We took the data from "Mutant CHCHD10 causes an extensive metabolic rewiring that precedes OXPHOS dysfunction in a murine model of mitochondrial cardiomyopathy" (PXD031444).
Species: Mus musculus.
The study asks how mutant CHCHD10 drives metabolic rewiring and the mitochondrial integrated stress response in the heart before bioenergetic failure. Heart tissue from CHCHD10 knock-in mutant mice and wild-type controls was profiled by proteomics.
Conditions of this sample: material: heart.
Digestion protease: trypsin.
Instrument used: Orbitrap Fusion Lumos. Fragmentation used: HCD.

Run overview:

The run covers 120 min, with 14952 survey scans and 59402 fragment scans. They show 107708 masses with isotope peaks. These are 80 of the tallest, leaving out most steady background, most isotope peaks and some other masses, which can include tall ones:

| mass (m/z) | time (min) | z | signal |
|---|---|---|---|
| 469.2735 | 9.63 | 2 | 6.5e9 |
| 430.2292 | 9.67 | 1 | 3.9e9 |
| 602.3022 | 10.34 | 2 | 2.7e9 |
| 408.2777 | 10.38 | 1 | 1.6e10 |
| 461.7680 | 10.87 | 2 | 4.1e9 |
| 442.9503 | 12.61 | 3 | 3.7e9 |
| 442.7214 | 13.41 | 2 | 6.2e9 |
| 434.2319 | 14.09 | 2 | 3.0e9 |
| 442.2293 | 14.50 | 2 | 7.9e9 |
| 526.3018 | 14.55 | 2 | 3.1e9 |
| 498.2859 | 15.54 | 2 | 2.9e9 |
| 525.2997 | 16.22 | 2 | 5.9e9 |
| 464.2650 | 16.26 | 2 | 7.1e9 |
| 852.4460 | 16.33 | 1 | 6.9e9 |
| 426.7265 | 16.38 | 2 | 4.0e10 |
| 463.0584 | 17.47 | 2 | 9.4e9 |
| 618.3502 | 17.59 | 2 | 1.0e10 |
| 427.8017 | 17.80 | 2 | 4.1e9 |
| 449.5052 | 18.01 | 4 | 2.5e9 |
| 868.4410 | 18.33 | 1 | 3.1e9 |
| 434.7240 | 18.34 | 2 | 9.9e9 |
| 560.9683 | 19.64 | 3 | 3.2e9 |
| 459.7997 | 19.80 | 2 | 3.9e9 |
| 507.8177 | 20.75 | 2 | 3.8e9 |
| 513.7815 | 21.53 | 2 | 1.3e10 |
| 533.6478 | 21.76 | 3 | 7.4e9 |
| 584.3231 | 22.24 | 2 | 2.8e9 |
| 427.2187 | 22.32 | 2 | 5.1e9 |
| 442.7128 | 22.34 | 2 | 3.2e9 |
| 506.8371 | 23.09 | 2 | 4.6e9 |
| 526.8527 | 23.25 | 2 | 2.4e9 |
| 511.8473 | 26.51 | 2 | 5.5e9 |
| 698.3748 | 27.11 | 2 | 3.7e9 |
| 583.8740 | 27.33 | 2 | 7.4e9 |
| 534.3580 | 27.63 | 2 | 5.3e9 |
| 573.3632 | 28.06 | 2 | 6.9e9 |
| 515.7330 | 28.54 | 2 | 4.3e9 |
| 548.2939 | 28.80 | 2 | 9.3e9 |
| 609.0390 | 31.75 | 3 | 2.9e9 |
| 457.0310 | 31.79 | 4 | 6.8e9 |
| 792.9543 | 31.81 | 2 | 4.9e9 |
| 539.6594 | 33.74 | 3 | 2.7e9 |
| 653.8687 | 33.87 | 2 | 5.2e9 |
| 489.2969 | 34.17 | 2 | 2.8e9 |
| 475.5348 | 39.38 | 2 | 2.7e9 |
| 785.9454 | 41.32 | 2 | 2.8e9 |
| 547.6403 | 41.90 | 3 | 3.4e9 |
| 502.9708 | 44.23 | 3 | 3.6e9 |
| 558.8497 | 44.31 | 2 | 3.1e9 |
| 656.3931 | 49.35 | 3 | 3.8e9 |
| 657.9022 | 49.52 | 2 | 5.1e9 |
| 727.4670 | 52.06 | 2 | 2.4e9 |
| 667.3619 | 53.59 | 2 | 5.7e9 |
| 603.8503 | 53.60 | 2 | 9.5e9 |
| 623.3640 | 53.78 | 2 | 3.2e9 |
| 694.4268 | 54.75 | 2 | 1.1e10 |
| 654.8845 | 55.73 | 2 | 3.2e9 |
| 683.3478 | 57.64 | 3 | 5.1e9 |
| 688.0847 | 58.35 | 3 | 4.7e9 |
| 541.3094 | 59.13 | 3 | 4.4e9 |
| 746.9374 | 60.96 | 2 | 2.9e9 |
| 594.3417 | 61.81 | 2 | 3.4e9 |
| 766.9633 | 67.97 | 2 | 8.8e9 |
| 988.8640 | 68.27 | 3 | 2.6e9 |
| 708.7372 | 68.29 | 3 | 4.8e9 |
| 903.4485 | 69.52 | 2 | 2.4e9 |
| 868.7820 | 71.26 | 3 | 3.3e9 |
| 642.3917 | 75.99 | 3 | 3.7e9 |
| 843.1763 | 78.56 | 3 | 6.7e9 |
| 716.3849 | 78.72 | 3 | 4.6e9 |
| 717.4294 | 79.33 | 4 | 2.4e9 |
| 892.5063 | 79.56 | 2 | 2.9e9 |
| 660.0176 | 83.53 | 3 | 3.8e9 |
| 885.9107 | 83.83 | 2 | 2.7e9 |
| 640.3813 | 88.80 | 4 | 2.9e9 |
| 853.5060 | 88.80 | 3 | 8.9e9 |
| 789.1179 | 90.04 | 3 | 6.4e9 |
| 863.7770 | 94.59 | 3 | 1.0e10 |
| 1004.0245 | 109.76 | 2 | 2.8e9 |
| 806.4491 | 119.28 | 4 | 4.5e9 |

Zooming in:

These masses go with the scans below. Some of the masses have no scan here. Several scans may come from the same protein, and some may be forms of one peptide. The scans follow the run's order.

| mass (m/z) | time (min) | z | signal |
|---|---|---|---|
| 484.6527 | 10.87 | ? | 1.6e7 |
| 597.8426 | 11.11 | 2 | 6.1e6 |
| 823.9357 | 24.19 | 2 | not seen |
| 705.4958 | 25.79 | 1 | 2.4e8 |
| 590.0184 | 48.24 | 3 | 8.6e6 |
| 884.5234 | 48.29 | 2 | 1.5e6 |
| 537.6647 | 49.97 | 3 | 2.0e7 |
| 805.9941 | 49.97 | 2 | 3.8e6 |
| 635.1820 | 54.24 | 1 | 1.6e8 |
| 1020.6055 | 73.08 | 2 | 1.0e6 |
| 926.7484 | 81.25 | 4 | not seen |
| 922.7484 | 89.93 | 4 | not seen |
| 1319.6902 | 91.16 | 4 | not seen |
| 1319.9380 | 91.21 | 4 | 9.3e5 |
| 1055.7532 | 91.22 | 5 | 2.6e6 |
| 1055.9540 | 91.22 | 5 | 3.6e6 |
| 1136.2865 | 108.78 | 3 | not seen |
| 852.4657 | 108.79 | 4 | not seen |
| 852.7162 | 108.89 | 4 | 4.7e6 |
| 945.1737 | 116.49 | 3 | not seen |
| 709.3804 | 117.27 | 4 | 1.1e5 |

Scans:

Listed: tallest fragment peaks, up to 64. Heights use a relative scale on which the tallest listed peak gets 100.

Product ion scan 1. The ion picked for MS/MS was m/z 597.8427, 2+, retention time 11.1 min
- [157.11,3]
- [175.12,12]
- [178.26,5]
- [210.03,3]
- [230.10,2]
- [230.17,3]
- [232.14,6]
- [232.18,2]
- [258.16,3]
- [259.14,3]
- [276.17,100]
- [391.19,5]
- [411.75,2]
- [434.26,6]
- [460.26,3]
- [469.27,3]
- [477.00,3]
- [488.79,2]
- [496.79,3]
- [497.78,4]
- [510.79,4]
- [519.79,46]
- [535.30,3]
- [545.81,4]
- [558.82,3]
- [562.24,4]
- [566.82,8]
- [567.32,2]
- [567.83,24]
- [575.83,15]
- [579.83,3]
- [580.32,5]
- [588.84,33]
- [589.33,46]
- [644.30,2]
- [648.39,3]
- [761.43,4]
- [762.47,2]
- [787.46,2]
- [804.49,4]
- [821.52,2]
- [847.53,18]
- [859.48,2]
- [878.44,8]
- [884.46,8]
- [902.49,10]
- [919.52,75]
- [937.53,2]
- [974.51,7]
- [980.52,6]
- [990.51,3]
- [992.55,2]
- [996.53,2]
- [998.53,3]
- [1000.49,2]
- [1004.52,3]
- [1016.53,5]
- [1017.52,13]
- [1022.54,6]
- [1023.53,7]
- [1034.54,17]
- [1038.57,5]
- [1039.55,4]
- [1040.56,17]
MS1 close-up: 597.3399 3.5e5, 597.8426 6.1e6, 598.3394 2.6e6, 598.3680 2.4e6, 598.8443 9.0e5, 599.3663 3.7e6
Match: (+304.21)-ETIRDTR, 99%
Source protein: Titin (Ttn, A2ASS6)
Labelled peaks:
- [157.11,3] y(1)-H2O
- [175.12,12] y(1)
- [178.26,5] unknown
- [210.03,3] unknown
- [230.10,2] unknown
- [230.17,3] unknown
- [232.14,6] unknown
- [232.18,2] unknown
- [258.16,3] y(2)-H2O
- [259.14,3] y(2)-NH3
- [276.17,100] y(2)
- [391.19,5] y(3)
- [411.75,2] unknown
- [434.26,6] b(1)
- [460.26,3] b(5)++
- [469.27,3] unknown
- [477.00,3] unknown
- [488.79,2] unknown
- [496.79,3] unknown
- [497.78,4] unknown
- [510.79,4] b(6)++
- [519.79,46] unknown
- [535.30,3] b(2)
- [545.81,4] unknown
- [558.82,3] unknown
- [562.24,4] unknown
- [566.82,8] unknown
- [567.32,2] unknown
- [567.83,24] unknown
- [575.83,15] unknown
- [579.83,3] unknown
- [580.32,5] unknown
- [588.84,33] prec-H2O++
- [589.33,46] prec-NH3++
- [644.30,2] unknown
- [648.39,3] b(3)
- [761.43,4] y(6)
- [762.47,2] unknown
- [787.46,2] b(4)-NH3
- [804.49,4] b(4)
- [821.52,2] unknown
- [847.53,18] unknown
- [859.48,2] unknown
- [878.44,8] unknown
- [884.46,8] unknown
- [902.49,10] b(5)-NH3
- [919.52,75] b(5)
- [937.53,2] unknown
- [974.51,7] unknown
- [980.52,6] unknown
- [990.51,3] unknown
- [992.55,2] unknown
- [996.53,2] unknown
- [998.53,3] unknown
- [1000.49,2] unknown
- [1004.52,3] unknown
- [1016.53,5] unknown
- [1017.52,13] unknown
- [1022.54,6] unknown
- [1023.53,7] unknown
- [1034.54,17] unknown
- [1038.57,5] unknown
- [1039.55,4] unknown
- [1040.56,17] unknown

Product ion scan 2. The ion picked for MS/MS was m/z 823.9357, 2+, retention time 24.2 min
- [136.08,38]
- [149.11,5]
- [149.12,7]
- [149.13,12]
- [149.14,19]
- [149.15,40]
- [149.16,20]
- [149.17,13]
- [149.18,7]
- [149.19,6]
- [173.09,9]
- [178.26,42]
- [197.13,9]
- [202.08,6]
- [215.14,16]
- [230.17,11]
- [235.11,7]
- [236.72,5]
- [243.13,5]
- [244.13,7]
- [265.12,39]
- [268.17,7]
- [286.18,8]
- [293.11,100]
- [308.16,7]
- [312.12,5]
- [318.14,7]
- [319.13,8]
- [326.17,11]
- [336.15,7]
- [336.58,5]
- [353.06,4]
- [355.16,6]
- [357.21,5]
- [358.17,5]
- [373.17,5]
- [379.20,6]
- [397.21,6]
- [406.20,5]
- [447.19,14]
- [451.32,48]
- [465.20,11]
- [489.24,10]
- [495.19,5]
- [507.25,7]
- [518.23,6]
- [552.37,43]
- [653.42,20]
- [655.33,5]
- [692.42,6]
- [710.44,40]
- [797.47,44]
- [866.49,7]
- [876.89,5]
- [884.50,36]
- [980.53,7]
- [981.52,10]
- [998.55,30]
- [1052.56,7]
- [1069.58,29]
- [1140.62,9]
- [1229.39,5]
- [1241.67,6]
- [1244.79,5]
Match: YEITAANSSGTTK(+304.21), 99%
Source protein: Titin (Ttn, A2ASS6)
Labelled peaks:
- [136.08,38] imm(Y)
- [149.11,5] unknown
- [149.12,7] unknown
- [149.13,12] unknown
- [149.14,19] unknown
- [149.15,40] unknown
- [149.16,20] unknown
- [149.17,13] unknown
- [149.18,7] unknown
- [149.19,6] unknown
- [173.09,9] TA internal
- [178.26,42] unknown
- [197.13,9] IT-H2O internal
- [202.08,6] NS internal
- [215.14,16] IT internal
- [230.17,11] unknown
- [235.11,7] unknown
- [236.72,5] unknown
- [243.13,5] EI internal
- [244.13,7] TAA internal
- [265.12,39] a(2)
- [268.17,7] ITA-H2O internal
- [286.18,8] ITA internal
- [293.11,100] b(2)
- [308.16,7] unknown
- [312.12,5] unknown
- [318.14,7] unknown
- [319.13,8] unknown
- [326.17,11] unknown
- [336.15,7] unknown
- [336.58,5] unknown
- [353.06,4] unknown
- [355.16,6] unknown
- [357.21,5] ITAA internal
- [358.17,5] TAAN internal
- [373.17,5] unknown
- [379.20,6] unknown
- [397.21,6] unknown
- [406.20,5] b(3)
- [447.19,14] unknown
- [451.32,48] y(1)
- [465.20,11] unknown
- [489.24,10] b(4)-H2O
- [495.19,5] unknown
- [507.25,7] b(4)
- [518.23,6] unknown
- [552.37,43] y(2)
- [653.42,20] y(3)
- [655.33,5] unknown
- [692.42,6] y(4)-H2O
- [710.44,40] y(4)
- [797.47,44] y(5)
- [866.49,7] y(6)-H2O
- [876.89,5] unknown
- [884.50,36] y(6)
- [980.53,7] y(7)-H2O
- [981.52,10] y(7)-NH3
- [998.55,30] y(7)
- [1052.56,7] y(8)-NH3
- [1069.58,29] y(8)
- [1140.62,9] y(9)
- [1229.39,5] unknown
- [1241.67,6] y(10)
- [1244.79,5] unknown

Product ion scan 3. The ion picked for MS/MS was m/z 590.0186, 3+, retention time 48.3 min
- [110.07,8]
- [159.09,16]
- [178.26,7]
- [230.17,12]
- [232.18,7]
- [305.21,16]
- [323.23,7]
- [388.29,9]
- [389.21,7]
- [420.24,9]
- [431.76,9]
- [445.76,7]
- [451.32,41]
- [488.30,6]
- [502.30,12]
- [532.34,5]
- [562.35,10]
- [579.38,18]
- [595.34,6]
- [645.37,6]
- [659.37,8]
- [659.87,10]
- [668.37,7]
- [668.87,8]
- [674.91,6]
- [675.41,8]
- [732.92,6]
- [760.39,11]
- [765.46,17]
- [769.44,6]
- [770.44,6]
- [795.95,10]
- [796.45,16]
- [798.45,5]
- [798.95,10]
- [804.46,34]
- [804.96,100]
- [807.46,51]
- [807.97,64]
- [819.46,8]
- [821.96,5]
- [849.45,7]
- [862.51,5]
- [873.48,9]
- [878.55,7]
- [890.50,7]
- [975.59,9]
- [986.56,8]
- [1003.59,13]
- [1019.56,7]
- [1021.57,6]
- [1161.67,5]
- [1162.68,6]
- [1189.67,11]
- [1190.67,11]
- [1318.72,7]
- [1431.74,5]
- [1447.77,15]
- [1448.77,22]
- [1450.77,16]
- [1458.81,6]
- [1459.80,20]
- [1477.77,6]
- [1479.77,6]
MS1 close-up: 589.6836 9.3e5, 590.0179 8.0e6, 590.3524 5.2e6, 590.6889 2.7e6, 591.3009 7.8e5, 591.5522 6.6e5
Match: (+304.21)-DRNSILWQK(+304.21), 98%
Source protein: Titin (Ttn, A2ASS6)
Labelled peaks:
- [110.07,8] unknown
- [159.09,16] imm(W)
- [178.26,7] unknown
- [230.17,12] unknown
- [232.18,7] unknown
- [305.21,16] cleaved tag
- [323.23,7] unknown
- [388.29,9] unknown
- [389.21,7] b(4)++
- [420.24,9] b(1)
- [431.76,9] unknown
- [445.76,7] b(5)++
- [451.32,41] y(1)
- [488.30,6] unknown
- [502.30,12] b(6)++
- [532.34,5] unknown
- [562.35,10] y(2)-NH3
- [579.38,18] y(2)
- [595.34,6] b(7)++
- [645.37,6] unknown
- [659.37,8] b(8)++
- [659.87,10] b(8)++ 13C
- [668.37,7] unknown
- [668.87,8] unknown
- [674.91,6] y(8)++
- [675.41,8] y(8)++ 13C
- [732.92,6] unknown
- [760.39,11] b(4)-NH3
- [765.46,17] y(3)
- [769.44,6] unknown
- [770.44,6] unknown
- [795.95,10] unknown
- [796.45,16] unknown
- [798.45,5] unknown
- [798.95,10] unknown
- [804.46,34] unknown
- [804.96,100] unknown
- [807.46,51] unknown
- [807.97,64] unknown
- [819.46,8] unknown
- [821.96,5] unknown
- [849.45,7] unknown
- [862.51,5] a(5)
- [873.48,9] b(5)-NH3
- [878.55,7] y(4)
- [890.50,7] b(5)
- [975.59,9] a(6)
- [986.56,8] b(6)-NH3
- [1003.59,13] b(6)
- [1019.56,7] unknown
- [1021.57,6] unknown
- [1161.67,5] a(7)
- [1162.68,6] a(7) 13C
- [1189.67,11] b(7)
- [1190.67,11] b(7) 13C
- [1318.72,7] unknown
- [1431.74,5] unknown
- [1447.77,15] unknown
- [1448.77,22] unknown
- [1450.77,16] unknown
- [1458.81,6] unknown
- [1459.80,20] unknown
- [1477.77,6] unknown
- [1479.77,6] unknown

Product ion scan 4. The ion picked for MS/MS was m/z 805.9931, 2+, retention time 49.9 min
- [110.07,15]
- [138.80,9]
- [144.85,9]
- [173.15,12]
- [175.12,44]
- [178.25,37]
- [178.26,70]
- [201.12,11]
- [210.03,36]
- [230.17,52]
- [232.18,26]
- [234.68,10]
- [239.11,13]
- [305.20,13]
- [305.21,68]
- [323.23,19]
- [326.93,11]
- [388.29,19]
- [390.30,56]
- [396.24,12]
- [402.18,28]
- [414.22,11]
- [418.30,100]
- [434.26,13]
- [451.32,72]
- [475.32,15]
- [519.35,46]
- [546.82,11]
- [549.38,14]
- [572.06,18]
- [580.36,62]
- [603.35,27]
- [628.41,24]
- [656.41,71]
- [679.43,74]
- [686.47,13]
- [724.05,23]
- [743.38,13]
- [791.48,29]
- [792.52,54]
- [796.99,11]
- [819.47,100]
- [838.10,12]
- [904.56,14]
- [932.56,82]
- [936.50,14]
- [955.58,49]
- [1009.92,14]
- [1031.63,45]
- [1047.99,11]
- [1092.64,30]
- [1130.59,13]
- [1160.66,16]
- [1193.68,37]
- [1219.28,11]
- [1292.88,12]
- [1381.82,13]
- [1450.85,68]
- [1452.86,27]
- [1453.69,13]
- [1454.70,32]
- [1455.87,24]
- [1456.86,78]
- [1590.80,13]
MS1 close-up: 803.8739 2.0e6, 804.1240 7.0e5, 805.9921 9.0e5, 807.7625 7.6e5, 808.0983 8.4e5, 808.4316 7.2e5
Match: (+304.21)-ITHYIVEK(+304.21), 99%
Source protein: Titin (Ttn, A2ASS6)
Labelled peaks:
- [110.07,15] imm(H)
- [138.80,9] unknown
- [144.85,9] unknown
- [173.15,12] unknown
- [175.12,44] unknown
- [178.25,37] unknown
- [178.26,70] unknown
- [201.12,11] unknown
- [210.03,36] unknown
- [230.17,52] unknown
- [232.18,26] unknown
- [234.68,10] unknown
- [239.11,13] TH internal
- [305.20,13] unknown
- [305.21,68] cleaved tag
- [323.23,19] unknown
- [326.93,11] unknown
- [388.29,19] unknown
- [390.30,56] a(1)
- [396.24,12] unknown
- [402.18,28] THY internal
- [414.22,11] HYI internal
- [418.30,100] b(1)
- [434.26,13] unknown
- [451.32,72] y(1)
- [475.32,15] unknown
- [519.35,46] b(2)
- [546.82,11] y(6)++
- [549.38,14] unknown
- [572.06,18] unknown
- [580.36,62] y(2)
- [603.35,27] unknown
- [628.41,24] a(3)
- [656.41,71] b(3)
- [679.43,74] y(3)
- [686.47,13] unknown
- [724.05,23] unknown
- [743.38,13] unknown
- [791.48,29] a(4)
- [792.52,54] y(4)
- [796.99,11] prec-H2O++
- [819.47,100] b(4)
- [838.10,12] unknown
- [904.56,14] a(5)
- [932.56,82] b(5)
- [936.50,14] unknown
- [955.58,49] y(5)
- [1009.92,14] unknown
- [1031.63,45] b(6)
- [1047.99,11] unknown
- [1092.64,30] y(6)
- [1130.59,13] unknown
- [1160.66,16] b(7)
- [1193.68,37] y(7)
- [1219.28,11] unknown
- [1292.88,12] unknown
- [1381.82,13] unknown
- [1450.85,68] unknown
- [1452.86,27] unknown
- [1453.69,13] unknown
- [1454.70,32] unknown
- [1455.87,24] unknown
- [1456.86,78] unknown
- [1590.80,13] unknown

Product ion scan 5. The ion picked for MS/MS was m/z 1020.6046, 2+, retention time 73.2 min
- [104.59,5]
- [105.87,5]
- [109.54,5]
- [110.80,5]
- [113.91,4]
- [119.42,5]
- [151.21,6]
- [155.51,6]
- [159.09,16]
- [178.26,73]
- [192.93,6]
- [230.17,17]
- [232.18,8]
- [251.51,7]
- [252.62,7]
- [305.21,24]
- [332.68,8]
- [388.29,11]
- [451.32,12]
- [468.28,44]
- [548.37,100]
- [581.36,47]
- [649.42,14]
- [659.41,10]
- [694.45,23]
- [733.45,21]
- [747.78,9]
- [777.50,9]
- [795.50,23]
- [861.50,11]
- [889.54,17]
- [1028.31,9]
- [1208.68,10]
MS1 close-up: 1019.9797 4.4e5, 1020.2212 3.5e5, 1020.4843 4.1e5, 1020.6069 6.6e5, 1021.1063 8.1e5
Match: (+304.21)-YILTIENGVGQPK(+304.21), 99%
Source protein: Titin (Ttn, A2ASS6)
Labelled peaks:
- [104.59,5] unknown
- [105.87,5] unknown
- [109.54,5] unknown
- [110.80,5] unknown
- [113.91,4] unknown
- [119.42,5] unknown
- [151.21,6] unknown
- [155.51,6] unknown
- [159.09,16] unknown
- [178.26,73] unknown
- [192.93,6] unknown
- [230.17,17] unknown
- [232.18,8] unknown
- [251.51,7] unknown
- [252.62,7] unknown
- [305.21,24] cleaved tag
- [332.68,8] unknown
- [388.29,11] unknown
- [451.32,12] y(1)
- [468.28,44] b(1)
- [548.37,100] y(2)
- [581.36,47] b(2)
- [649.42,14] unknown
- [659.41,10] y(3)-NH3
- [694.45,23] b(3)
- [733.45,21] y(4)
- [747.78,9] unknown
- [777.50,9] unknown
- [795.50,23] b(4)
- [861.50,11] unknown
- [889.54,17] y(6)
- [1028.31,9] unknown
- [1208.68,10] b(8)

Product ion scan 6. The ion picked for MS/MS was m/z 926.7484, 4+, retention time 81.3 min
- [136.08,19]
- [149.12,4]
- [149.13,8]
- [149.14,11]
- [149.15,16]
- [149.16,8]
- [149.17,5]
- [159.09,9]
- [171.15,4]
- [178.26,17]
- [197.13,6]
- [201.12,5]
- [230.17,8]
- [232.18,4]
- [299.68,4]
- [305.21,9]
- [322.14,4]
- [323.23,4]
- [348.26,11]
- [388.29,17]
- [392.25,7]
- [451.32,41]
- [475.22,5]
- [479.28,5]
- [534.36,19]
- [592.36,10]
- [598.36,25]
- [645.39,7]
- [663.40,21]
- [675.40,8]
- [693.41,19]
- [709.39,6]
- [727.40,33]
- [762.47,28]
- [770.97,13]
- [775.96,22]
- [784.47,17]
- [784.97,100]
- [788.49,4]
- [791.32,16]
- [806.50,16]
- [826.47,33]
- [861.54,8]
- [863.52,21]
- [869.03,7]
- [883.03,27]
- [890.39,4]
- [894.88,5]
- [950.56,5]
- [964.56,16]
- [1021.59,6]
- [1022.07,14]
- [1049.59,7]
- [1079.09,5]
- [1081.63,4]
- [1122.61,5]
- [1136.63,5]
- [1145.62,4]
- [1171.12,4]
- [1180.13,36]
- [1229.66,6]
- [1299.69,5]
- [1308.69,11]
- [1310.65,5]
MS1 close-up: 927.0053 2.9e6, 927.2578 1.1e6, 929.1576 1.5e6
Match: (+304.21)-SSITLGWSK(+304.21)PVYDGGSDVTGYVVEM(+15.99)K(+304.21), 99%
Source protein: Titin (Ttn, A2ASS6)
Labelled peaks:
- [136.08,19] imm(Y)
- [149.12,4] unknown
- [149.13,8] unknown
- [149.14,11] unknown
- [149.15,16] unknown
- [149.16,8] unknown
- [149.17,5] unknown
- [159.09,9] imm(W)
- [171.15,4] unknown
- [178.26,17] unknown
- [197.13,6] PV internal
- [201.12,5] SI internal
- [230.17,8] unknown
- [232.18,4] unknown
- [299.68,4] y(2)++
- [305.21,9] cleaved tag
- [322.14,4] TGY internal
- [323.23,4] unknown
- [348.26,11] unknown
- [388.29,17] unknown
- [392.25,7] b(1)
- [451.32,41] y(1)
- [475.22,5] PVYD internal
- [479.28,5] b(2)
- [534.36,19] y(2)-CH4SO
- [592.36,10] b(3)
- [598.36,25] y(2)
- [645.39,7] unknown
- [663.40,21] y(3)-CH4SO
- [675.40,8] b(4)-H2O
- [693.41,19] b(4)
- [709.39,6] y(3)-H2O
- [727.40,33] y(3)
- [762.47,28] y(4)-CH4SO
- [770.97,13] unknown
- [775.96,22] b(9)-H2O++
- [784.47,17] unknown
- [784.97,100] b(9)++
- [788.49,4] b(5)-H2O
- [791.32,16] unknown
- [806.50,16] b(5)
- [826.47,33] y(4)
- [861.54,8] y(5)-CH4SO
- [863.52,21] b(6)
- [869.03,7] unknown
- [883.03,27] b(11)++
- [890.39,4] unknown
- [894.88,5] unknown
- [950.56,5] unknown
- [964.56,16] b(12)++
- [1021.59,6] unknown
- [1022.07,14] b(13)++
- [1049.59,7] b(7)
- [1079.09,5] b(15)++
- [1081.63,4] y(7)-CH4SO
- [1122.61,5] b(16)++
- [1136.63,5] b(8)
- [1145.62,4] y(7)
- [1171.12,4] b(17)-H2O++
- [1180.13,36] b(17)++
- [1229.66,6] b(18)++
- [1299.69,5] b(20)-H2O++
- [1308.69,11] b(20)++
- [1310.65,5] unknown

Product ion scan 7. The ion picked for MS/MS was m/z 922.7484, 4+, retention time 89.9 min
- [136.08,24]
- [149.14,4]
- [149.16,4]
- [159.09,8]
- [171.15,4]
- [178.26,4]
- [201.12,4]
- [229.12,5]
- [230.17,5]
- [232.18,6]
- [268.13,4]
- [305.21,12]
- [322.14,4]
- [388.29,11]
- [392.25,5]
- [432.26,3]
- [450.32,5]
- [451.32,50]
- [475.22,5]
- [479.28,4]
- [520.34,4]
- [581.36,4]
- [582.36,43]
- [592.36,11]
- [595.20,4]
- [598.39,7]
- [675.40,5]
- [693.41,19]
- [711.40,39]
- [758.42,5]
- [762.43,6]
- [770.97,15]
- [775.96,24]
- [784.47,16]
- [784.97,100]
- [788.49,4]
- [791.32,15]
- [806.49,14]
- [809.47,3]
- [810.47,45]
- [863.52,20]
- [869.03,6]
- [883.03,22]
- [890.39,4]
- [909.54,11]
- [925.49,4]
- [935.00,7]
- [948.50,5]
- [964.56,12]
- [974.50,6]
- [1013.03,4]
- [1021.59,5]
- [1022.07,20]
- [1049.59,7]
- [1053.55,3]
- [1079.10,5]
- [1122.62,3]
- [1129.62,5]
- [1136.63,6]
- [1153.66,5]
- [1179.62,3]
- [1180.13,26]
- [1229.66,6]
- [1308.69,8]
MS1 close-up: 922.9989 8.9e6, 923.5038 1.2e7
Relative to scan 6, the neutral mass is about 16.00 Da lighter. Recurring here: that scan's b(12)++, b(13)++, b(15)++, b(16)++, b(17)++, b(18)++, b(20)++ and y(1). Shifted by that mass: scan 6's y(2) to 582.36, y(3) to 711.40, y(4) to 810.47, y(7) to 1129.62.
Match: (+304.21)-SSITLGWSK(+304.21)PVYDGGSDVTGYVVEMK(+304.21), 99%
Source protein: Titin (Ttn, A2ASS6)
Labelled peaks:
- [136.08,24] imm(Y)
- [149.14,4] unknown
- [149.16,4] unknown
- [159.09,8] imm(W)
- [171.15,4] unknown
- [178.26,4] unknown
- [201.12,4] SI internal
- [229.12,5] VE internal
- [230.17,5] unknown
- [232.18,6] unknown
- [268.13,4] unknown
- [305.21,12] cleaved tag
- [322.14,4] TGY internal
- [388.29,11] unknown
- [392.25,5] b(1)
- [432.26,3] unknown
- [450.32,5] unknown
- [451.32,50] y(1)
- [475.22,5] PVYD internal
- [479.28,4] b(2)
- [520.34,4] SK(+304.21) internal
- [581.36,4] unknown
- [582.36,43] y(2)
- [592.36,11] b(3)
- [595.20,4] unknown
- [598.39,7] unknown
- [675.40,5] b(4)-H2O
- [693.41,19] b(4)
- [711.40,39] y(3)
- [758.42,5] unknown
- [762.43,6] unknown
- [770.97,15] unknown
- [775.96,24] b(9)-H2O++
- [784.47,16] unknown
- [784.97,100] b(9)++
- [788.49,4] b(5)-H2O
- [791.32,15] unknown
- [806.49,14] b(5)
- [809.47,3] unknown
- [810.47,45] y(4)
- [863.52,20] b(6)
- [869.03,6] unknown
- [883.03,22] b(11)++
- [890.39,4] unknown
- [909.54,11] y(5)
- [925.49,4] unknown
- [935.00,7] unknown
- [948.50,5] unknown
- [964.56,12] b(12)++
- [974.50,6] unknown
- [1013.03,4] unknown
- [1021.59,5] unknown
- [1022.07,20] b(13)++
- [1049.59,7] b(7)
- [1053.55,3] unknown
- [1079.10,5] b(15)++
- [1122.62,3] b(16)++
- [1129.62,5] y(7)
- [1136.63,6] b(8)
- [1153.66,5] unknown
- [1179.62,3] unknown
- [1180.13,26] b(17)++
- [1229.66,6] b(18)++
- [1308.69,8] b(20)++

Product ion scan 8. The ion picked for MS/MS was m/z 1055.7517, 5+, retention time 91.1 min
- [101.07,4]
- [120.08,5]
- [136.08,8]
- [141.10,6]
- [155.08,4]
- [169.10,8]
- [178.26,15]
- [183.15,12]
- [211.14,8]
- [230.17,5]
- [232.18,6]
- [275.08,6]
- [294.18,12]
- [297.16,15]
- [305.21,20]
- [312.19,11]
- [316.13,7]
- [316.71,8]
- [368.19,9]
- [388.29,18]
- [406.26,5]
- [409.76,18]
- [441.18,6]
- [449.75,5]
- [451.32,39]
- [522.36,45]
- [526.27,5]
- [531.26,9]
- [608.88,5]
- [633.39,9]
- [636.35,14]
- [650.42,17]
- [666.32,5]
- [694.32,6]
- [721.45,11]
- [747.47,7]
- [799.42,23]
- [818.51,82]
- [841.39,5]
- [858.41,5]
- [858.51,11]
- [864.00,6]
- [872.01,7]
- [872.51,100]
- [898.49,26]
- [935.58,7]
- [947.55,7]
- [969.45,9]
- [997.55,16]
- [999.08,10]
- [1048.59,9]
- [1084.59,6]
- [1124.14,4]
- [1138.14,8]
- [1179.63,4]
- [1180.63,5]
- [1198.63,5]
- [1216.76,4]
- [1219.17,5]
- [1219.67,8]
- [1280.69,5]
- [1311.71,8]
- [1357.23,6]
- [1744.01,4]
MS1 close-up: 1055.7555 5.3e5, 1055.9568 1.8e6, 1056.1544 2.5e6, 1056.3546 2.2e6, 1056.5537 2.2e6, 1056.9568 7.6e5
Match: (+304.21)-TTEYVVSNLK(+304.21)PGVNYYFQVSAVNC(+57.02)AGQGEPITMTEPAQAK(+304.21), 99%
Source protein: Titin (Ttn, A2ASS6)
Labelled peaks:
- [101.07,4] imm(Q)
- [120.08,5] imm(F)
- [136.08,8] imm(Y)
- [141.10,6] PA-CO internal
- [155.08,4] PG internal
- [169.10,8] PA internal
- [178.26,15] unknown
- [183.15,12] PI-CO internal
- [211.14,8] PI internal
- [230.17,5] unknown
- [232.18,6] unknown
- [275.08,6] NC(+57.02) internal
- [294.18,12] PIT-H2O internal
- [297.16,15] PAQ internal
- [305.21,20] cleaved tag
- [312.19,11] PIT internal
- [316.13,7] unknown
- [316.71,8] unknown
- [368.19,9] PGVN internal
- [388.29,18] unknown
- [406.26,5] b(1)
- [409.76,18] y(5)++
- [441.18,6] NYY internal
- [449.75,5] unknown
- [451.32,39] y(1)
- [522.36,45] y(2)
- [526.27,5] unknown
- [531.26,9] PGVNY internal
- [608.88,5] unknown
- [633.39,9] y(3)-NH3
- [636.35,14] b(3)
- [650.42,17] y(3)
- [666.32,5] unknown
- [694.32,6] PGVNYY internal
- [721.45,11] y(4)
- [747.47,7] SNLK(+304.21) internal
- [799.42,23] b(4)
- [818.51,82] y(5)
- [841.39,5] unknown
- [858.41,5] unknown
- [858.51,11] unknown
- [864.00,6] b(10)-NH3++
- [872.01,7] unknown
- [872.51,100] b(10)++
- [898.49,26] b(5)
- [935.58,7] unknown
- [947.55,7] y(6)
- [969.45,9] unknown
- [997.55,16] b(6)
- [999.08,10] b(13)++
- [1048.59,9] y(7)
- [1084.59,6] b(7)
- [1124.14,4] unknown
- [1138.14,8] unknown
- [1179.63,4] y(8)
- [1180.63,5] y(8) 13C
- [1198.63,5] b(8)
- [1216.76,4] unknown
- [1219.17,5] b(16)++
- [1219.67,8] b(16)++ 13C
- [1280.69,5] y(9)
- [1311.71,8] b(9)
- [1357.23,6] unknown
- [1744.01,4] b(10)

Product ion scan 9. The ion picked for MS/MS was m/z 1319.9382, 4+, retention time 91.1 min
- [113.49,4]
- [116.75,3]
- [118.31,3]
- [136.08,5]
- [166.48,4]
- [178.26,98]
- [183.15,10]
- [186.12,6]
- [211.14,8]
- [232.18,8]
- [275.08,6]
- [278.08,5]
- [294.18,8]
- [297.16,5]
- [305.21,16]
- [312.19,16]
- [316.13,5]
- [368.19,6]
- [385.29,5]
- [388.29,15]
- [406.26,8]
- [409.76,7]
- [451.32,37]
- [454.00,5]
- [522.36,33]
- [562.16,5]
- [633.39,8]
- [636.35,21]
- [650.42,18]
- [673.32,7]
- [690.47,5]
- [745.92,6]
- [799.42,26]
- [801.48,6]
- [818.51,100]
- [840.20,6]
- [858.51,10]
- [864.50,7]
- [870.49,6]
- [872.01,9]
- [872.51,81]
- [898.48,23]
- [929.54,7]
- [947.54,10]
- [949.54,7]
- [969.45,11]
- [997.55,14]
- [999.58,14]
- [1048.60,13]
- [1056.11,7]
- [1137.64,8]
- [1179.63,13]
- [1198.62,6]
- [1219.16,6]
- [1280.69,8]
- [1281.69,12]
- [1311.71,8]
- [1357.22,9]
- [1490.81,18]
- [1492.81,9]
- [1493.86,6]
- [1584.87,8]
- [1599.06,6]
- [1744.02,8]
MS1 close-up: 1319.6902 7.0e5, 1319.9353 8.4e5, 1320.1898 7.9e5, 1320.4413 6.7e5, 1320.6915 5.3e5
Match: (+304.21)-TTEYVVSNLK(+304.21)PGVNYYFQVSAVNC(+57.02)AGQGEPITMTEPAQAK(+304.21) isolated at M+2, 40%; or (+304.21)-TTEYVVSNLK(+304.21)PGVNYYFQ(+0.98)VSAVNC(+57.02)AGQGEPITMTEPAQAK(+304.21) isolated at M+1, 30%; or (+304.21)-TTEYVVSNLK(+304.21)PGVNYYFQVSAVN(+0.98)C(+57.02)AGQGEPITMTEPAQAK(+304.21) isolated at M+1, 20%; or (+304.21)-TTEYVVSNLK(+304.21)PGVNYYFQVSAVNC(+57.02)AGQ(+0.98)GEPITMTEPAQAK(+304.21) isolated at M+1, 5%
A deamidated peptide is hard to tell from a heavier isotope of the unmodified one.
Source protein: Titin (Ttn, A2ASS6)
Labelled peaks under the best match:
- [113.49,4] unknown
- [116.75,3] unknown
- [118.31,3] unknown
- [136.08,5] imm(Y)
- [166.48,4] unknown
- [178.26,98] unknown
- [183.15,10] PI-CO internal
- [186.12,6] unknown
- [211.14,8] PI internal
- [232.18,8] unknown
- [275.08,6] NC(+57.02) internal
- [278.08,5] unknown
- [294.18,8] PIT-H2O internal
- [297.16,5] PAQ internal
- [305.21,16] cleaved tag
- [312.19,16] PIT internal
- [316.13,5] unknown
- [368.19,6] PGVN internal
- [385.29,5] unknown
- [388.29,15] unknown
- [406.26,8] b(1)
- [409.76,7] y(5)++
- [451.32,37] y(1)
- [454.00,5] unknown
- [522.36,33] y(2)
- [562.16,5] unknown
- [633.39,8] y(3)-NH3
- [636.35,21] b(3)
- [650.42,18] y(3)
- [673.32,7] PITMTE internal
- [690.47,5] unknown
- [745.92,6] y(11)++
- [799.42,26] b(4)
- [801.48,6] y(5)-NH3
- [818.51,100] y(5)
- [840.20,6] unknown
- [858.51,10] unknown
- [864.50,7] unknown
- [870.49,6] a(5)
- [872.01,9] unknown
- [872.51,81] b(10)++
- [898.48,23] b(5)
- [929.54,7] y(6)-H2O
- [947.54,10] y(6)
- [949.54,7] b(12)++
- [969.45,11] unknown
- [997.55,14] b(6)
- [999.58,14] unknown
- [1048.60,13] y(7)
- [1056.11,7] b(14)++
- [1137.64,8] b(15)++
- [1179.63,13] y(8)
- [1198.62,6] b(8)
- [1219.16,6] b(16)++
- [1280.69,8] y(9)
- [1281.69,12] y(9) 13C
- [1311.71,8] b(9)
- [1357.22,9] unknown
- [1490.81,18] y(11)
- [1492.81,9] unknown
- [1493.86,6] unknown
- [1584.87,8] unknown
- [1599.06,6] unknown
- [1744.02,8] b(10)

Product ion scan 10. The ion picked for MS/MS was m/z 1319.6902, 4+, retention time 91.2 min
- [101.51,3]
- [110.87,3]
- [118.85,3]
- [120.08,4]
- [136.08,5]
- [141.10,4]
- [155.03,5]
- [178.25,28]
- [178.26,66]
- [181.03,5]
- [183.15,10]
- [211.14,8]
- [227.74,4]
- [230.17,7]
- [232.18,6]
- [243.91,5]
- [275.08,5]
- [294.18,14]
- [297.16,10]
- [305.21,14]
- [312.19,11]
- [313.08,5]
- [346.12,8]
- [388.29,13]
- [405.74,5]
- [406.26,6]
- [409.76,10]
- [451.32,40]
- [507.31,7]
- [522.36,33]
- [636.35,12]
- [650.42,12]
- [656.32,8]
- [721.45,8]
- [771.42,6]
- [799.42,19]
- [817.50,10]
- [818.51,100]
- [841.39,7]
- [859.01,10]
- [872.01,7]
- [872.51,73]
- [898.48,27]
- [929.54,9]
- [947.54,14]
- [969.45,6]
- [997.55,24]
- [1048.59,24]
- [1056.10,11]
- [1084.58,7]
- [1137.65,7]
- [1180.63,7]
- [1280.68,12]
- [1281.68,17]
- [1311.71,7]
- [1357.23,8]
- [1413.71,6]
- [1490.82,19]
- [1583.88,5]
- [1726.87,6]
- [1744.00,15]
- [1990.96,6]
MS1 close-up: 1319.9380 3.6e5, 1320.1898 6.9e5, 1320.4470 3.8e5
Match: (+304.21)-TTEYVVSNLK(+304.21)PGVNYYFQVSAVNC(+57.02)AGQGEPITMTEPAQAK(+304.21) isolated at M+1, 85%; or (+304.21)-TTEYVVSNLK(+304.21)PGVNYYFQVSAVN(+0.98)C(+57.02)AGQGEPITMTEPAQAK(+304.21), 5%; or (+304.21)-TTEYVVSNLK(+304.21)PGVNYYFQ(+0.98)VSAVNC(+57.02)AGQGEPITMTEPAQAK(+304.21), 5%
A deamidated peptide is hard to tell from a heavier isotope of the unmodified one.
Source protein: Titin (Ttn, A2ASS6)
Labelled peaks under the best match:
- [101.51,3] unknown
- [110.87,3] unknown
- [118.85,3] unknown
- [120.08,4] imm(F)
- [136.08,5] imm(Y)
- [141.10,4] unknown
- [155.03,5] unknown
- [178.25,28] unknown
- [178.26,66] unknown
- [181.03,5] unknown
- [183.15,10] PI-CO internal
- [211.14,8] PI internal
- [227.74,4] unknown
- [230.17,7] unknown
- [232.18,6] unknown
- [243.91,5] unknown
- [275.08,5] NC(+57.02) internal
- [294.18,14] PIT-H2O internal
- [297.16,10] PAQ internal
- [305.21,14] cleaved tag
- [312.19,11] PIT internal
- [313.08,5] unknown
- [346.12,8] NC(+57.02)A internal
- [388.29,13] unknown
- [405.74,5] unknown
- [406.26,6] b(1)
- [409.76,10] y(5)++
- [451.32,40] y(1)
- [507.31,7] b(2)
- [522.36,33] y(2)
- [636.35,12] b(3)
- [650.42,12] y(3)
- [656.32,8] unknown
- [721.45,8] y(4)
- [771.42,6] a(4)
- [799.42,19] b(4)
- [817.50,10] unknown
- [818.51,100] y(5)
- [841.39,7] unknown
- [859.01,10] unknown
- [872.01,7] unknown
- [872.51,73] b(10)++
- [898.48,27] b(5)
- [929.54,9] y(6)-H2O
- [947.54,14] y(6)
- [969.45,6] unknown
- [997.55,24] b(6)
- [1048.59,24] y(7)
- [1056.10,11] b(14)++
- [1084.58,7] b(7)
- [1137.65,7] unknown
- [1180.63,7] unknown
- [1280.68,12] y(9)
- [1281.68,17] y(9) 13C
- [1311.71,7] b(9)
- [1357.23,8] unknown
- [1413.71,6] unknown
- [1490.82,19] y(11)
- [1583.88,5] unknown
- [1726.87,6] unknown
- [1744.00,15] b(10)
- [1990.96,6] unknown

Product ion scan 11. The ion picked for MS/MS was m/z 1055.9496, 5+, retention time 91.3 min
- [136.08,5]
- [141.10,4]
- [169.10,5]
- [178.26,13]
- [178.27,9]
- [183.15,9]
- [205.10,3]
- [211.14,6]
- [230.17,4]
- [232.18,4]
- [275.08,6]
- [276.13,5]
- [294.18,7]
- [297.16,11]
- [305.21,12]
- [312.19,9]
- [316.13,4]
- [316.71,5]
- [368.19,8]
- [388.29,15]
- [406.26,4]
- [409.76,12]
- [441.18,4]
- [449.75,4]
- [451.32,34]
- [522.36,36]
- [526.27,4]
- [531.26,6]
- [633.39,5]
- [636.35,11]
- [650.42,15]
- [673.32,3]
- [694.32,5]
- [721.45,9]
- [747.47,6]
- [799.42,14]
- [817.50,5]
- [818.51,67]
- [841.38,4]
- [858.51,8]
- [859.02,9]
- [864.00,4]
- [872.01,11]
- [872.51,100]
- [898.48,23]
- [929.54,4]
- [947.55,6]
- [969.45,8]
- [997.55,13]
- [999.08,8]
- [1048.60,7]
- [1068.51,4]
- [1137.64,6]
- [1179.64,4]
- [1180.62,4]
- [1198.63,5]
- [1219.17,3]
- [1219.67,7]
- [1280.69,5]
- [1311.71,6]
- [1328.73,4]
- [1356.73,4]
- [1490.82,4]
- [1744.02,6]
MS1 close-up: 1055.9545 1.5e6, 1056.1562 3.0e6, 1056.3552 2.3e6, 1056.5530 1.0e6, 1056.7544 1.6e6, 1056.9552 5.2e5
Compared with scan 8, this peptide measures about 0.99 Da heavier. Recurring here: that scan's y(3), y(4), y(5), y(5)++, y(6), y(7), y(8) and y(9).
Match: (+304.21)-TTEYVVSNLK(+304.21)PGVNYYFQVSAVN(+0.98)C(+57.02)AGQGEPITMTEPAQAK(+304.21), 50%; or (+304.21)-TTEYVVSNLK(+304.21)PGVNYYFQVSAVNC(+57.02)AGQGEPITMTEPAQAK(+304.21) isolated at M+1, 20%; or (+304.21)-TTEYVVSNLK(+304.21)PGVNYYFQVSAVNC(+57.02)AGQ(+0.98)GEPITMTEPAQAK(+304.21), 10%
A deamidated peptide is hard to tell from a heavier isotope of the unmodified one.
Source protein: Titin (Ttn, A2ASS6)
Labelled peaks under the best match:
- [136.08,5] imm(Y)
- [141.10,4] PA-CO internal
- [169.10,5] PA internal
- [178.26,13] unknown
- [178.27,9] unknown
- [183.15,9] PI-CO internal
- [205.10,3] unknown
- [211.14,6] PI internal
- [230.17,4] unknown
- [232.18,4] unknown
- [275.08,6] unknown
- [276.13,5] FQ internal
- [294.18,7] PIT-H2O internal
- [297.16,11] PAQ internal
- [305.21,12] cleaved tag
- [312.19,9] PIT internal
- [316.13,4] unknown
- [316.71,5] unknown
- [368.19,8] PGVN internal
- [388.29,15] unknown
- [406.26,4] b(1)
- [409.76,12] y(5)++
- [441.18,4] NYY internal
- [449.75,4] unknown
- [451.32,34] y(1)
- [522.36,36] y(2)
- [526.27,4] unknown
- [531.26,6] PGVNY internal
- [633.39,5] y(3)-NH3
- [636.35,11] b(3)
- [650.42,15] y(3)
- [673.32,3] PITMTE internal
- [694.32,5] PGVNYY internal
- [721.45,9] y(4)
- [747.47,6] SNLK(+304.21) internal
- [799.42,14] b(4)
- [817.50,5] unknown
- [818.51,67] y(5)
- [841.38,4] unknown
- [858.51,8] unknown
- [859.02,9] unknown
- [864.00,4] b(10)-NH3++
- [872.01,11] unknown
- [872.51,100] b(10)++
- [898.48,23] b(5)
- [929.54,4] y(6)-H2O
- [947.55,6] y(6)
- [969.45,8] unknown
- [997.55,13] b(6)
- [999.08,8] b(13)++
- [1048.60,7] y(7)
- [1068.51,4] unknown
- [1137.64,6] b(15)++
- [1179.64,4] y(8)
- [1180.62,4] b(8)-H2O
- [1198.63,5] b(8)
- [1219.17,3] b(16)++
- [1219.67,7] b(16)++ 13C
- [1280.69,5] y(9)
- [1311.71,6] b(9)
- [1328.73,4] unknown
- [1356.73,4] b(18)++
- [1490.82,4] y(11)
- [1744.02,6] b(10)

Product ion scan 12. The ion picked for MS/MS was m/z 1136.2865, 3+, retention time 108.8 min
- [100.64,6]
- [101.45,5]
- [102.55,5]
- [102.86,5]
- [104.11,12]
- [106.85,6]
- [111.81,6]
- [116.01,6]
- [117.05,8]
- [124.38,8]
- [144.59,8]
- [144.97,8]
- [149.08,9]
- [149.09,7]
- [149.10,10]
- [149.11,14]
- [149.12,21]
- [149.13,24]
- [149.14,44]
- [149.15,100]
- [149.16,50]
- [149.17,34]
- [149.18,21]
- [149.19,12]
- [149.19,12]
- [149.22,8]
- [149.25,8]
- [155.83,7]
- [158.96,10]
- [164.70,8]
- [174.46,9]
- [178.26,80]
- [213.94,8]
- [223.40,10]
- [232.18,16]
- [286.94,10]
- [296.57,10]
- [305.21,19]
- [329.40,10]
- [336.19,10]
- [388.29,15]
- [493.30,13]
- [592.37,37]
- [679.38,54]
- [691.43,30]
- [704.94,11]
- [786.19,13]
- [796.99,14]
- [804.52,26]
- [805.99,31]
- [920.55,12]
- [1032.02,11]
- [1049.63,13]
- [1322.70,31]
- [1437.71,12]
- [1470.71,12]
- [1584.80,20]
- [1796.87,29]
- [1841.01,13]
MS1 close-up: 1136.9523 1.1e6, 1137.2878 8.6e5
Match: (+304.21)-TSVVLSWTK(+304.21)PDFDGGSIITDYLVER, 90%
Source protein: Titin (Ttn, A2ASS6)
Labelled peaks:
- [100.64,6] unknown
- [101.45,5] unknown
- [102.55,5] unknown
- [102.86,5] unknown
- [104.11,12] unknown
- [106.85,6] unknown
- [111.81,6] unknown
- [116.01,6] unknown
- [117.05,8] unknown
- [124.38,8] unknown
- [144.59,8] unknown
- [144.97,8] unknown
- [149.08,9] unknown
- [149.09,7] unknown
- [149.10,10] unknown
- [149.11,14] unknown
- [149.12,21] unknown
- [149.13,24] unknown
- [149.14,44] unknown
- [149.15,100] unknown
- [149.16,50] unknown
- [149.17,34] unknown
- [149.18,21] unknown
- [149.19,12] unknown
- [149.19,12] unknown
- [149.22,8] unknown
- [149.25,8] unknown
- [155.83,7] unknown
- [158.96,10] unknown
- [164.70,8] unknown
- [174.46,9] unknown
- [178.26,80] unknown
- [213.94,8] unknown
- [223.40,10] unknown
- [232.18,16] unknown
- [286.94,10] unknown
- [296.57,10] unknown
- [305.21,19] cleaved tag
- [329.40,10] unknown
- [336.19,10] unknown
- [388.29,15] unknown
- [493.30,13] b(2)
- [592.37,37] b(3)
- [679.38,54] y(5)
- [691.43,30] b(4)
- [704.94,11] unknown
- [786.19,13] unknown
- [796.99,14] b(9)-H2O++
- [804.52,26] b(5)
- [805.99,31] b(9)++
- [920.55,12] unknown
- [1032.02,11] unknown
- [1049.63,13] unknown
- [1322.70,31] y(12)
- [1437.71,12] y(13)
- [1470.71,12] unknown
- [1584.80,20] y(14)
- [1796.87,29] y(16)
- [1841.01,13] unknown

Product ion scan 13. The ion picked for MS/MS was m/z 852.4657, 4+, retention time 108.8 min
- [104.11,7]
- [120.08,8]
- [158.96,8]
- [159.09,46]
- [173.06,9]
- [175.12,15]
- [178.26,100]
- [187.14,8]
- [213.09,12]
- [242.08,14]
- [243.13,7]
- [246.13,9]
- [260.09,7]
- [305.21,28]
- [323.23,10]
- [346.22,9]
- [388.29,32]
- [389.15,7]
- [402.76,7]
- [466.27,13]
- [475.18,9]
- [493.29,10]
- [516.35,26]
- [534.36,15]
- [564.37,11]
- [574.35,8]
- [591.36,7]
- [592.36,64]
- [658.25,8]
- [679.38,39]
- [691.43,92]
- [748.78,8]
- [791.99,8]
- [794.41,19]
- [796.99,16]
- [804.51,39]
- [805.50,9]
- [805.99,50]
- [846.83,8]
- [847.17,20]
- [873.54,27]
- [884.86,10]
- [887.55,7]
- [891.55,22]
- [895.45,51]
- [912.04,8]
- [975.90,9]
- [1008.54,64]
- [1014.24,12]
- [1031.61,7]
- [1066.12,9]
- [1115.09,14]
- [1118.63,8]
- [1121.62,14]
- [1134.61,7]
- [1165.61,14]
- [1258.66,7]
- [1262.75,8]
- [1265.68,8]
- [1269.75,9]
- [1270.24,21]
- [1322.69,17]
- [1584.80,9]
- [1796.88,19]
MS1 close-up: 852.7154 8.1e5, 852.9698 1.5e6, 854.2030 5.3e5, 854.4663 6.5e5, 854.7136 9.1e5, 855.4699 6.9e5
The same neutral mass as scan 12, in a different charge state and at about the same time. The peaks in common include scan 12's b(3), b(4), b(5), b(9)++, y(5), y(12), y(14) and y(16).
Match: (+304.21)-TSVVLSWTK(+304.21)PDFDGGSIITDYLVER, 99%
Source protein: Titin (Ttn, A2ASS6)
Labelled peaks:
- [104.11,7] unknown
- [120.08,8] imm(F)
- [158.96,8] unknown
- [159.09,46] imm(W)
- [173.06,9] DG internal
- [175.12,15] y(1)
- [178.26,100] unknown
- [187.14,8] unknown
- [213.09,12] PD internal
- [242.08,14] unknown
- [243.13,7] unknown
- [246.13,9] unknown
- [260.09,7] unknown
- [305.21,28] cleaved tag
- [323.23,10] unknown
- [346.22,9] unknown
- [388.29,32] unknown
- [389.15,7] unknown
- [402.76,7] unknown
- [466.27,13] unknown
- [475.18,9] PDFD internal
- [493.29,10] b(2)
- [516.35,26] TK(+304.21)-H2O internal
- [534.36,15] TK(+304.21) internal
- [564.37,11] a(3)
- [574.35,8] b(3)-H2O
- [591.36,7] unknown
- [592.36,64] b(3)
- [658.25,8] unknown
- [679.38,39] y(5)
- [691.43,92] b(4)
- [748.78,8] unknown
- [791.99,8] unknown
- [794.41,19] y(6)
- [796.99,16] b(9)-H2O++
- [804.51,39] b(5)
- [805.50,9] unknown
- [805.99,50] b(9)++
- [846.83,8] unknown
- [847.17,20] unknown
- [873.54,27] b(6)-H2O
- [884.86,10] unknown
- [887.55,7] unknown
- [891.55,22] b(6)
- [895.45,51] y(7)
- [912.04,8] b(11)++
- [975.90,9] unknown
- [1008.54,64] y(8)
- [1014.24,12] unknown
- [1031.61,7] unknown
- [1066.12,9] unknown
- [1115.09,14] y(17)++
- [1118.63,8] unknown
- [1121.62,14] y(9)
- [1134.61,7] b(16)-H2O++
- [1165.61,14] y(18)++
- [1258.66,7] y(19)++
- [1262.75,8] unknown
- [1265.68,8] y(11)
- [1269.75,9] unknown
- [1270.24,21] unknown
- [1322.69,17] y(12)
- [1584.80,9] y(14)
- [1796.88,19] y(16)

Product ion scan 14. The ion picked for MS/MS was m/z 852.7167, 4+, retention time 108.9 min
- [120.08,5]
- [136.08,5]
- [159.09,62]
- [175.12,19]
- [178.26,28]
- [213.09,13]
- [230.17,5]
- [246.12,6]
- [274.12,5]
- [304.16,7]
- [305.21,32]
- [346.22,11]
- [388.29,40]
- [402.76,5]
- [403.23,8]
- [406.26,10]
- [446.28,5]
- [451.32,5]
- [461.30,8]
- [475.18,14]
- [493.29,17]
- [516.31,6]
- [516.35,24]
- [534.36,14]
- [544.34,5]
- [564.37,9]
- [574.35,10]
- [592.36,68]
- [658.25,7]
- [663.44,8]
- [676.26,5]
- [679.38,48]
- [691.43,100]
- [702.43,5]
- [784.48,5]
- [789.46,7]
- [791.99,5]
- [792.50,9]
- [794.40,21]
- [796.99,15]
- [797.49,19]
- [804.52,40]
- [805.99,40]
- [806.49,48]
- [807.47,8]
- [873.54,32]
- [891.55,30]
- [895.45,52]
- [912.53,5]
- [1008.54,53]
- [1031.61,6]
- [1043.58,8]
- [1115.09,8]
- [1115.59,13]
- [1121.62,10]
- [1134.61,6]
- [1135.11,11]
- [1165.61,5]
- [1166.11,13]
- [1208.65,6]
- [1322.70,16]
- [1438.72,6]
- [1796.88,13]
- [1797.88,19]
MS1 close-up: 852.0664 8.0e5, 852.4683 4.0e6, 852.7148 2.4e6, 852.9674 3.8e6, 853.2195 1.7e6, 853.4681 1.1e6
Match: (+304.21)-TSVVLSWTK(+304.21)PDFDGGSIITDYLVER isolated at M+1, 99%
Source protein: Titin (Ttn, A2ASS6)
Labelled peaks:
- [120.08,5] imm(F)
- [136.08,5] imm(Y)
- [159.09,62] imm(W)
- [175.12,19] y(1)
- [178.26,28] unknown
- [213.09,13] PD internal
- [230.17,5] unknown
- [246.12,6] SW-CO internal
- [274.12,5] SW internal
- [304.16,7] y(2)
- [305.21,32] cleaved tag
- [346.22,11] unknown
- [388.29,40] unknown
- [402.76,5] unknown
- [403.23,8] y(3)
- [406.26,10] b(1)
- [446.28,5] unknown
- [451.32,5] unknown
- [461.30,8] unknown
- [475.18,14] PDFD internal
- [493.29,17] b(2)
- [516.31,6] y(4)
- [516.35,24] TK(+304.21)-H2O internal
- [534.36,14] TK(+304.21) internal
- [544.34,5] unknown
- [564.37,9] a(3)
- [574.35,10] b(3)-H2O
- [592.36,68] b(3)
- [658.25,7] unknown
- [663.44,8] a(4)
- [676.26,5] unknown
- [679.38,48] y(5)
- [691.43,100] b(4)
- [702.43,5] unknown
- [784.48,5] unknown
- [789.46,7] unknown
- [791.99,5] unknown
- [792.50,9] unknown
- [794.40,21] y(6)
- [796.99,15] b(9)-H2O++
- [797.49,19] b(9)-H2O++ 13C
- [804.52,40] b(5)
- [805.99,40] b(9)++
- [806.49,48] b(9)++ 13C
- [807.47,8] SWTK(+304.21) internal
- [873.54,32] b(6)-H2O
- [891.55,30] b(6)
- [895.45,52] y(7)
- [912.53,5] unknown
- [1008.54,53] y(8)
- [1031.61,6] unknown
- [1043.58,8] unknown
- [1115.09,8] y(17)++
- [1115.59,13] y(17)++ 13C
- [1121.62,10] y(9)
- [1134.61,6] b(16)-H2O++
- [1135.11,11] b(16)-NH3++
- [1165.61,5] y(18)++
- [1166.11,13] y(18)++ 13C
- [1208.65,6] y(10)
- [1322.70,16] y(12)
- [1438.72,6] unknown
- [1796.88,13] y(16)
- [1797.88,19] y(16) 13C

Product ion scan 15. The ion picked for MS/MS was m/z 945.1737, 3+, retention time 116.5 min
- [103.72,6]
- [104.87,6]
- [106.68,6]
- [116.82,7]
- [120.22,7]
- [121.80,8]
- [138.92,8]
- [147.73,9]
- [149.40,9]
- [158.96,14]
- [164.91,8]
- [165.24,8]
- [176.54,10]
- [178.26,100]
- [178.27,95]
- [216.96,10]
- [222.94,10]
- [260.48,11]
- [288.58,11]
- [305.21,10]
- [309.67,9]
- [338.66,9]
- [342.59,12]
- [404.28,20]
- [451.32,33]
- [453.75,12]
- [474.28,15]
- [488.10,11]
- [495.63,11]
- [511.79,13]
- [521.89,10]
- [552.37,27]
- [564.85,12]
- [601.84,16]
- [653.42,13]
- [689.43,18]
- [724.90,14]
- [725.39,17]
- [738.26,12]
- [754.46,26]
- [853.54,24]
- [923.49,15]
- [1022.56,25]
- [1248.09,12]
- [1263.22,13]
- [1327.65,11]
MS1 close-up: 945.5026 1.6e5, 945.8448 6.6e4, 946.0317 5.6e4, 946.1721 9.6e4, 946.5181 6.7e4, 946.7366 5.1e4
Match: (+304.21)-VVWSM(+15.99)VAENLEEC(+57.02)IVTTTK(+304.21), 99%
Source protein: Titin (Ttn, A2ASS6)
Labelled peaks:
- [103.72,6] unknown
- [104.87,6] unknown
- [106.68,6] unknown
- [116.82,7] unknown
- [120.22,7] unknown
- [121.80,8] unknown
- [138.92,8] unknown
- [147.73,9] unknown
- [149.40,9] unknown
- [158.96,14] unknown
- [164.91,8] unknown
- [165.24,8] unknown
- [176.54,10] unknown
- [178.26,100] unknown
- [178.27,95] unknown
- [216.96,10] unknown
- [222.94,10] unknown
- [260.48,11] unknown
- [288.58,11] unknown
- [305.21,10] cleaved tag
- [309.67,9] unknown
- [338.66,9] unknown
- [342.59,12] unknown
- [404.28,20] b(1)
- [451.32,33] y(1)
- [453.75,12] unknown
- [474.28,15] unknown
- [488.10,11] unknown
- [495.63,11] unknown
- [511.79,13] unknown
- [521.89,10] unknown
- [552.37,27] y(2)
- [564.85,12] unknown
- [601.84,16] unknown
- [653.42,13] y(3)
- [689.43,18] b(3)
- [724.90,14] unknown
- [725.39,17] unknown
- [738.26,12] unknown
- [754.46,26] y(4)
- [853.54,24] y(5)
- [923.49,15] b(5)
- [1022.56,25] b(6)
- [1248.09,12] unknown
- [1263.22,13] unknown
- [1327.65,11] unknown

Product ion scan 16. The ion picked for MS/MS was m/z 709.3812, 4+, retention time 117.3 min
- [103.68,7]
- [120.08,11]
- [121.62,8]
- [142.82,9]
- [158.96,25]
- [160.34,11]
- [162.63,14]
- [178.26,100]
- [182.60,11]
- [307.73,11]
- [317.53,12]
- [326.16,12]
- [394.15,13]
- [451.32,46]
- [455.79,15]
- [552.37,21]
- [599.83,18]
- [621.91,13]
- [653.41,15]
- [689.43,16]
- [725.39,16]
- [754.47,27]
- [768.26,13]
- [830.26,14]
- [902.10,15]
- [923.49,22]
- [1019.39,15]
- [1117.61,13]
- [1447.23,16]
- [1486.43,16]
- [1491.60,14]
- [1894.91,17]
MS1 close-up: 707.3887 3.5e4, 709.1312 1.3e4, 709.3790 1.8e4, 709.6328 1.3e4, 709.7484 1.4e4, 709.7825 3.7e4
Match: (+304.21)-VVWSM(+15.99)VAENLEEC(+57.02)IVTTTK(+304.21) isolated at M+1, 85%
Source protein: Titin (Ttn, A2ASS6)
Labelled peaks:
- [103.68,7] unknown
- [120.08,11] unknown
- [121.62,8] unknown
- [142.82,9] unknown
- [158.96,25] unknown
- [160.34,11] unknown
- [162.63,14] unknown
- [178.26,100] unknown
- [182.60,11] unknown
- [307.73,11] unknown
- [317.53,12] unknown
- [326.16,12] unknown
- [394.15,13] unknown
- [451.32,46] y(1)
- [455.79,15] unknown
- [552.37,21] y(2)
- [599.83,18] unknown
- [621.91,13] unknown
- [653.41,15] y(3)
- [689.43,16] b(3)
- [725.39,16] unknown
- [754.47,27] y(4)
- [768.26,13] unknown
- [830.26,14] unknown
- [902.10,15] unknown
- [923.49,22] b(5)
- [1019.39,15] unknown
- [1117.61,13] unknown
- [1447.23,16] unknown
- [1486.43,16] unknown
- [1491.60,14] unknown
- [1894.91,17] unknown

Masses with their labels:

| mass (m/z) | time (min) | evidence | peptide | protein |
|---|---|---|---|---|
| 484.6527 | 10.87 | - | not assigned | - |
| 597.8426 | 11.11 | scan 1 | (+304.21)-ETIRDTR | Ttn |
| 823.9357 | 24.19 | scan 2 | YEITAANSSGTTK(+304.21) | Ttn |
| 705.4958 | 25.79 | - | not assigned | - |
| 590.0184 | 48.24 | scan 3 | (+304.21)-DRNSILWQK(+304.21) | Ttn |
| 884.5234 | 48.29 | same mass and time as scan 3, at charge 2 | (+304.21)-DRNSILWQK(+304.21) | Ttn |
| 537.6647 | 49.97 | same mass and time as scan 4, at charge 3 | (+304.21)-ITHYIVEK(+304.21) | Ttn |
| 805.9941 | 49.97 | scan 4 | (+304.21)-ITHYIVEK(+304.21) | Ttn |
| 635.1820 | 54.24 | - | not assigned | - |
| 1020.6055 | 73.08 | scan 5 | (+304.21)-YILTIENGVGQPK(+304.21) | Ttn |
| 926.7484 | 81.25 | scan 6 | (+304.21)-SSITLGWSK(+304.21)PVYDGGSDVTGYVVEM(+15.99)K(+304.21) | Ttn |
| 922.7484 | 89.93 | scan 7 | (+304.21)-SSITLGWSK(+304.21)PVYDGGSDVTGYVVEMK(+304.21) | Ttn |
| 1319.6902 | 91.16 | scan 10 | (+304.21)-TTEYVVSNLK(+304.21)PGVNYYFQVSAVNC(+57.02)AGQGEPITMTEPAQAK(+304.21) isolated at M+1 | Ttn |
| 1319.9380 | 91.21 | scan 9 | (+304.21)-TTEYVVSNLK(+304.21)PGVNYYFQVSAVNC(+57.02)AGQGEPITMTEPAQAK(+304.21) isolated at M+2 (uncertain) | Ttn |
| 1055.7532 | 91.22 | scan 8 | (+304.21)-TTEYVVSNLK(+304.21)PGVNYYFQVSAVNC(+57.02)AGQGEPITMTEPAQAK(+304.21) | Ttn |
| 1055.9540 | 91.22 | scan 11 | (+304.21)-TTEYVVSNLK(+304.21)PGVNYYFQVSAVN(+0.98)C(+57.02)AGQGEPITMTEPAQAK(+304.21) (uncertain) | Ttn |
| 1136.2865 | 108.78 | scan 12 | (+304.21)-TSVVLSWTK(+304.21)PDFDGGSIITDYLVER | Ttn |
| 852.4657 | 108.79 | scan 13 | (+304.21)-TSVVLSWTK(+304.21)PDFDGGSIITDYLVER | Ttn |
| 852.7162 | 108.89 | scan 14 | (+304.21)-TSVVLSWTK(+304.21)PDFDGGSIITDYLVER isolated at M+1 | Ttn |
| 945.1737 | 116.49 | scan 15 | (+304.21)-VVWSM(+15.99)VAENLEEC(+57.02)IVTTTK(+304.21) | Ttn |
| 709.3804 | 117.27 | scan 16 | (+304.21)-VVWSM(+15.99)VAENLEEC(+57.02)IVTTTK(+304.21) isolated at M+1 | Ttn |

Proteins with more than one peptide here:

- Scans 1, 2, 3, 4, 5, 6, 7, 8, 9, 10, 11, 12, 13, 14, 15 and 16: 9 peptides of Titin (Ttn, A2ASS6). These scans cover residues 28336-28348, 28499-28507, 28787-28794, 28800-28818, 28907-28913, 28970-28995, 29013-29052, 29131-29143 and 29266-29290 of its 35213 residues.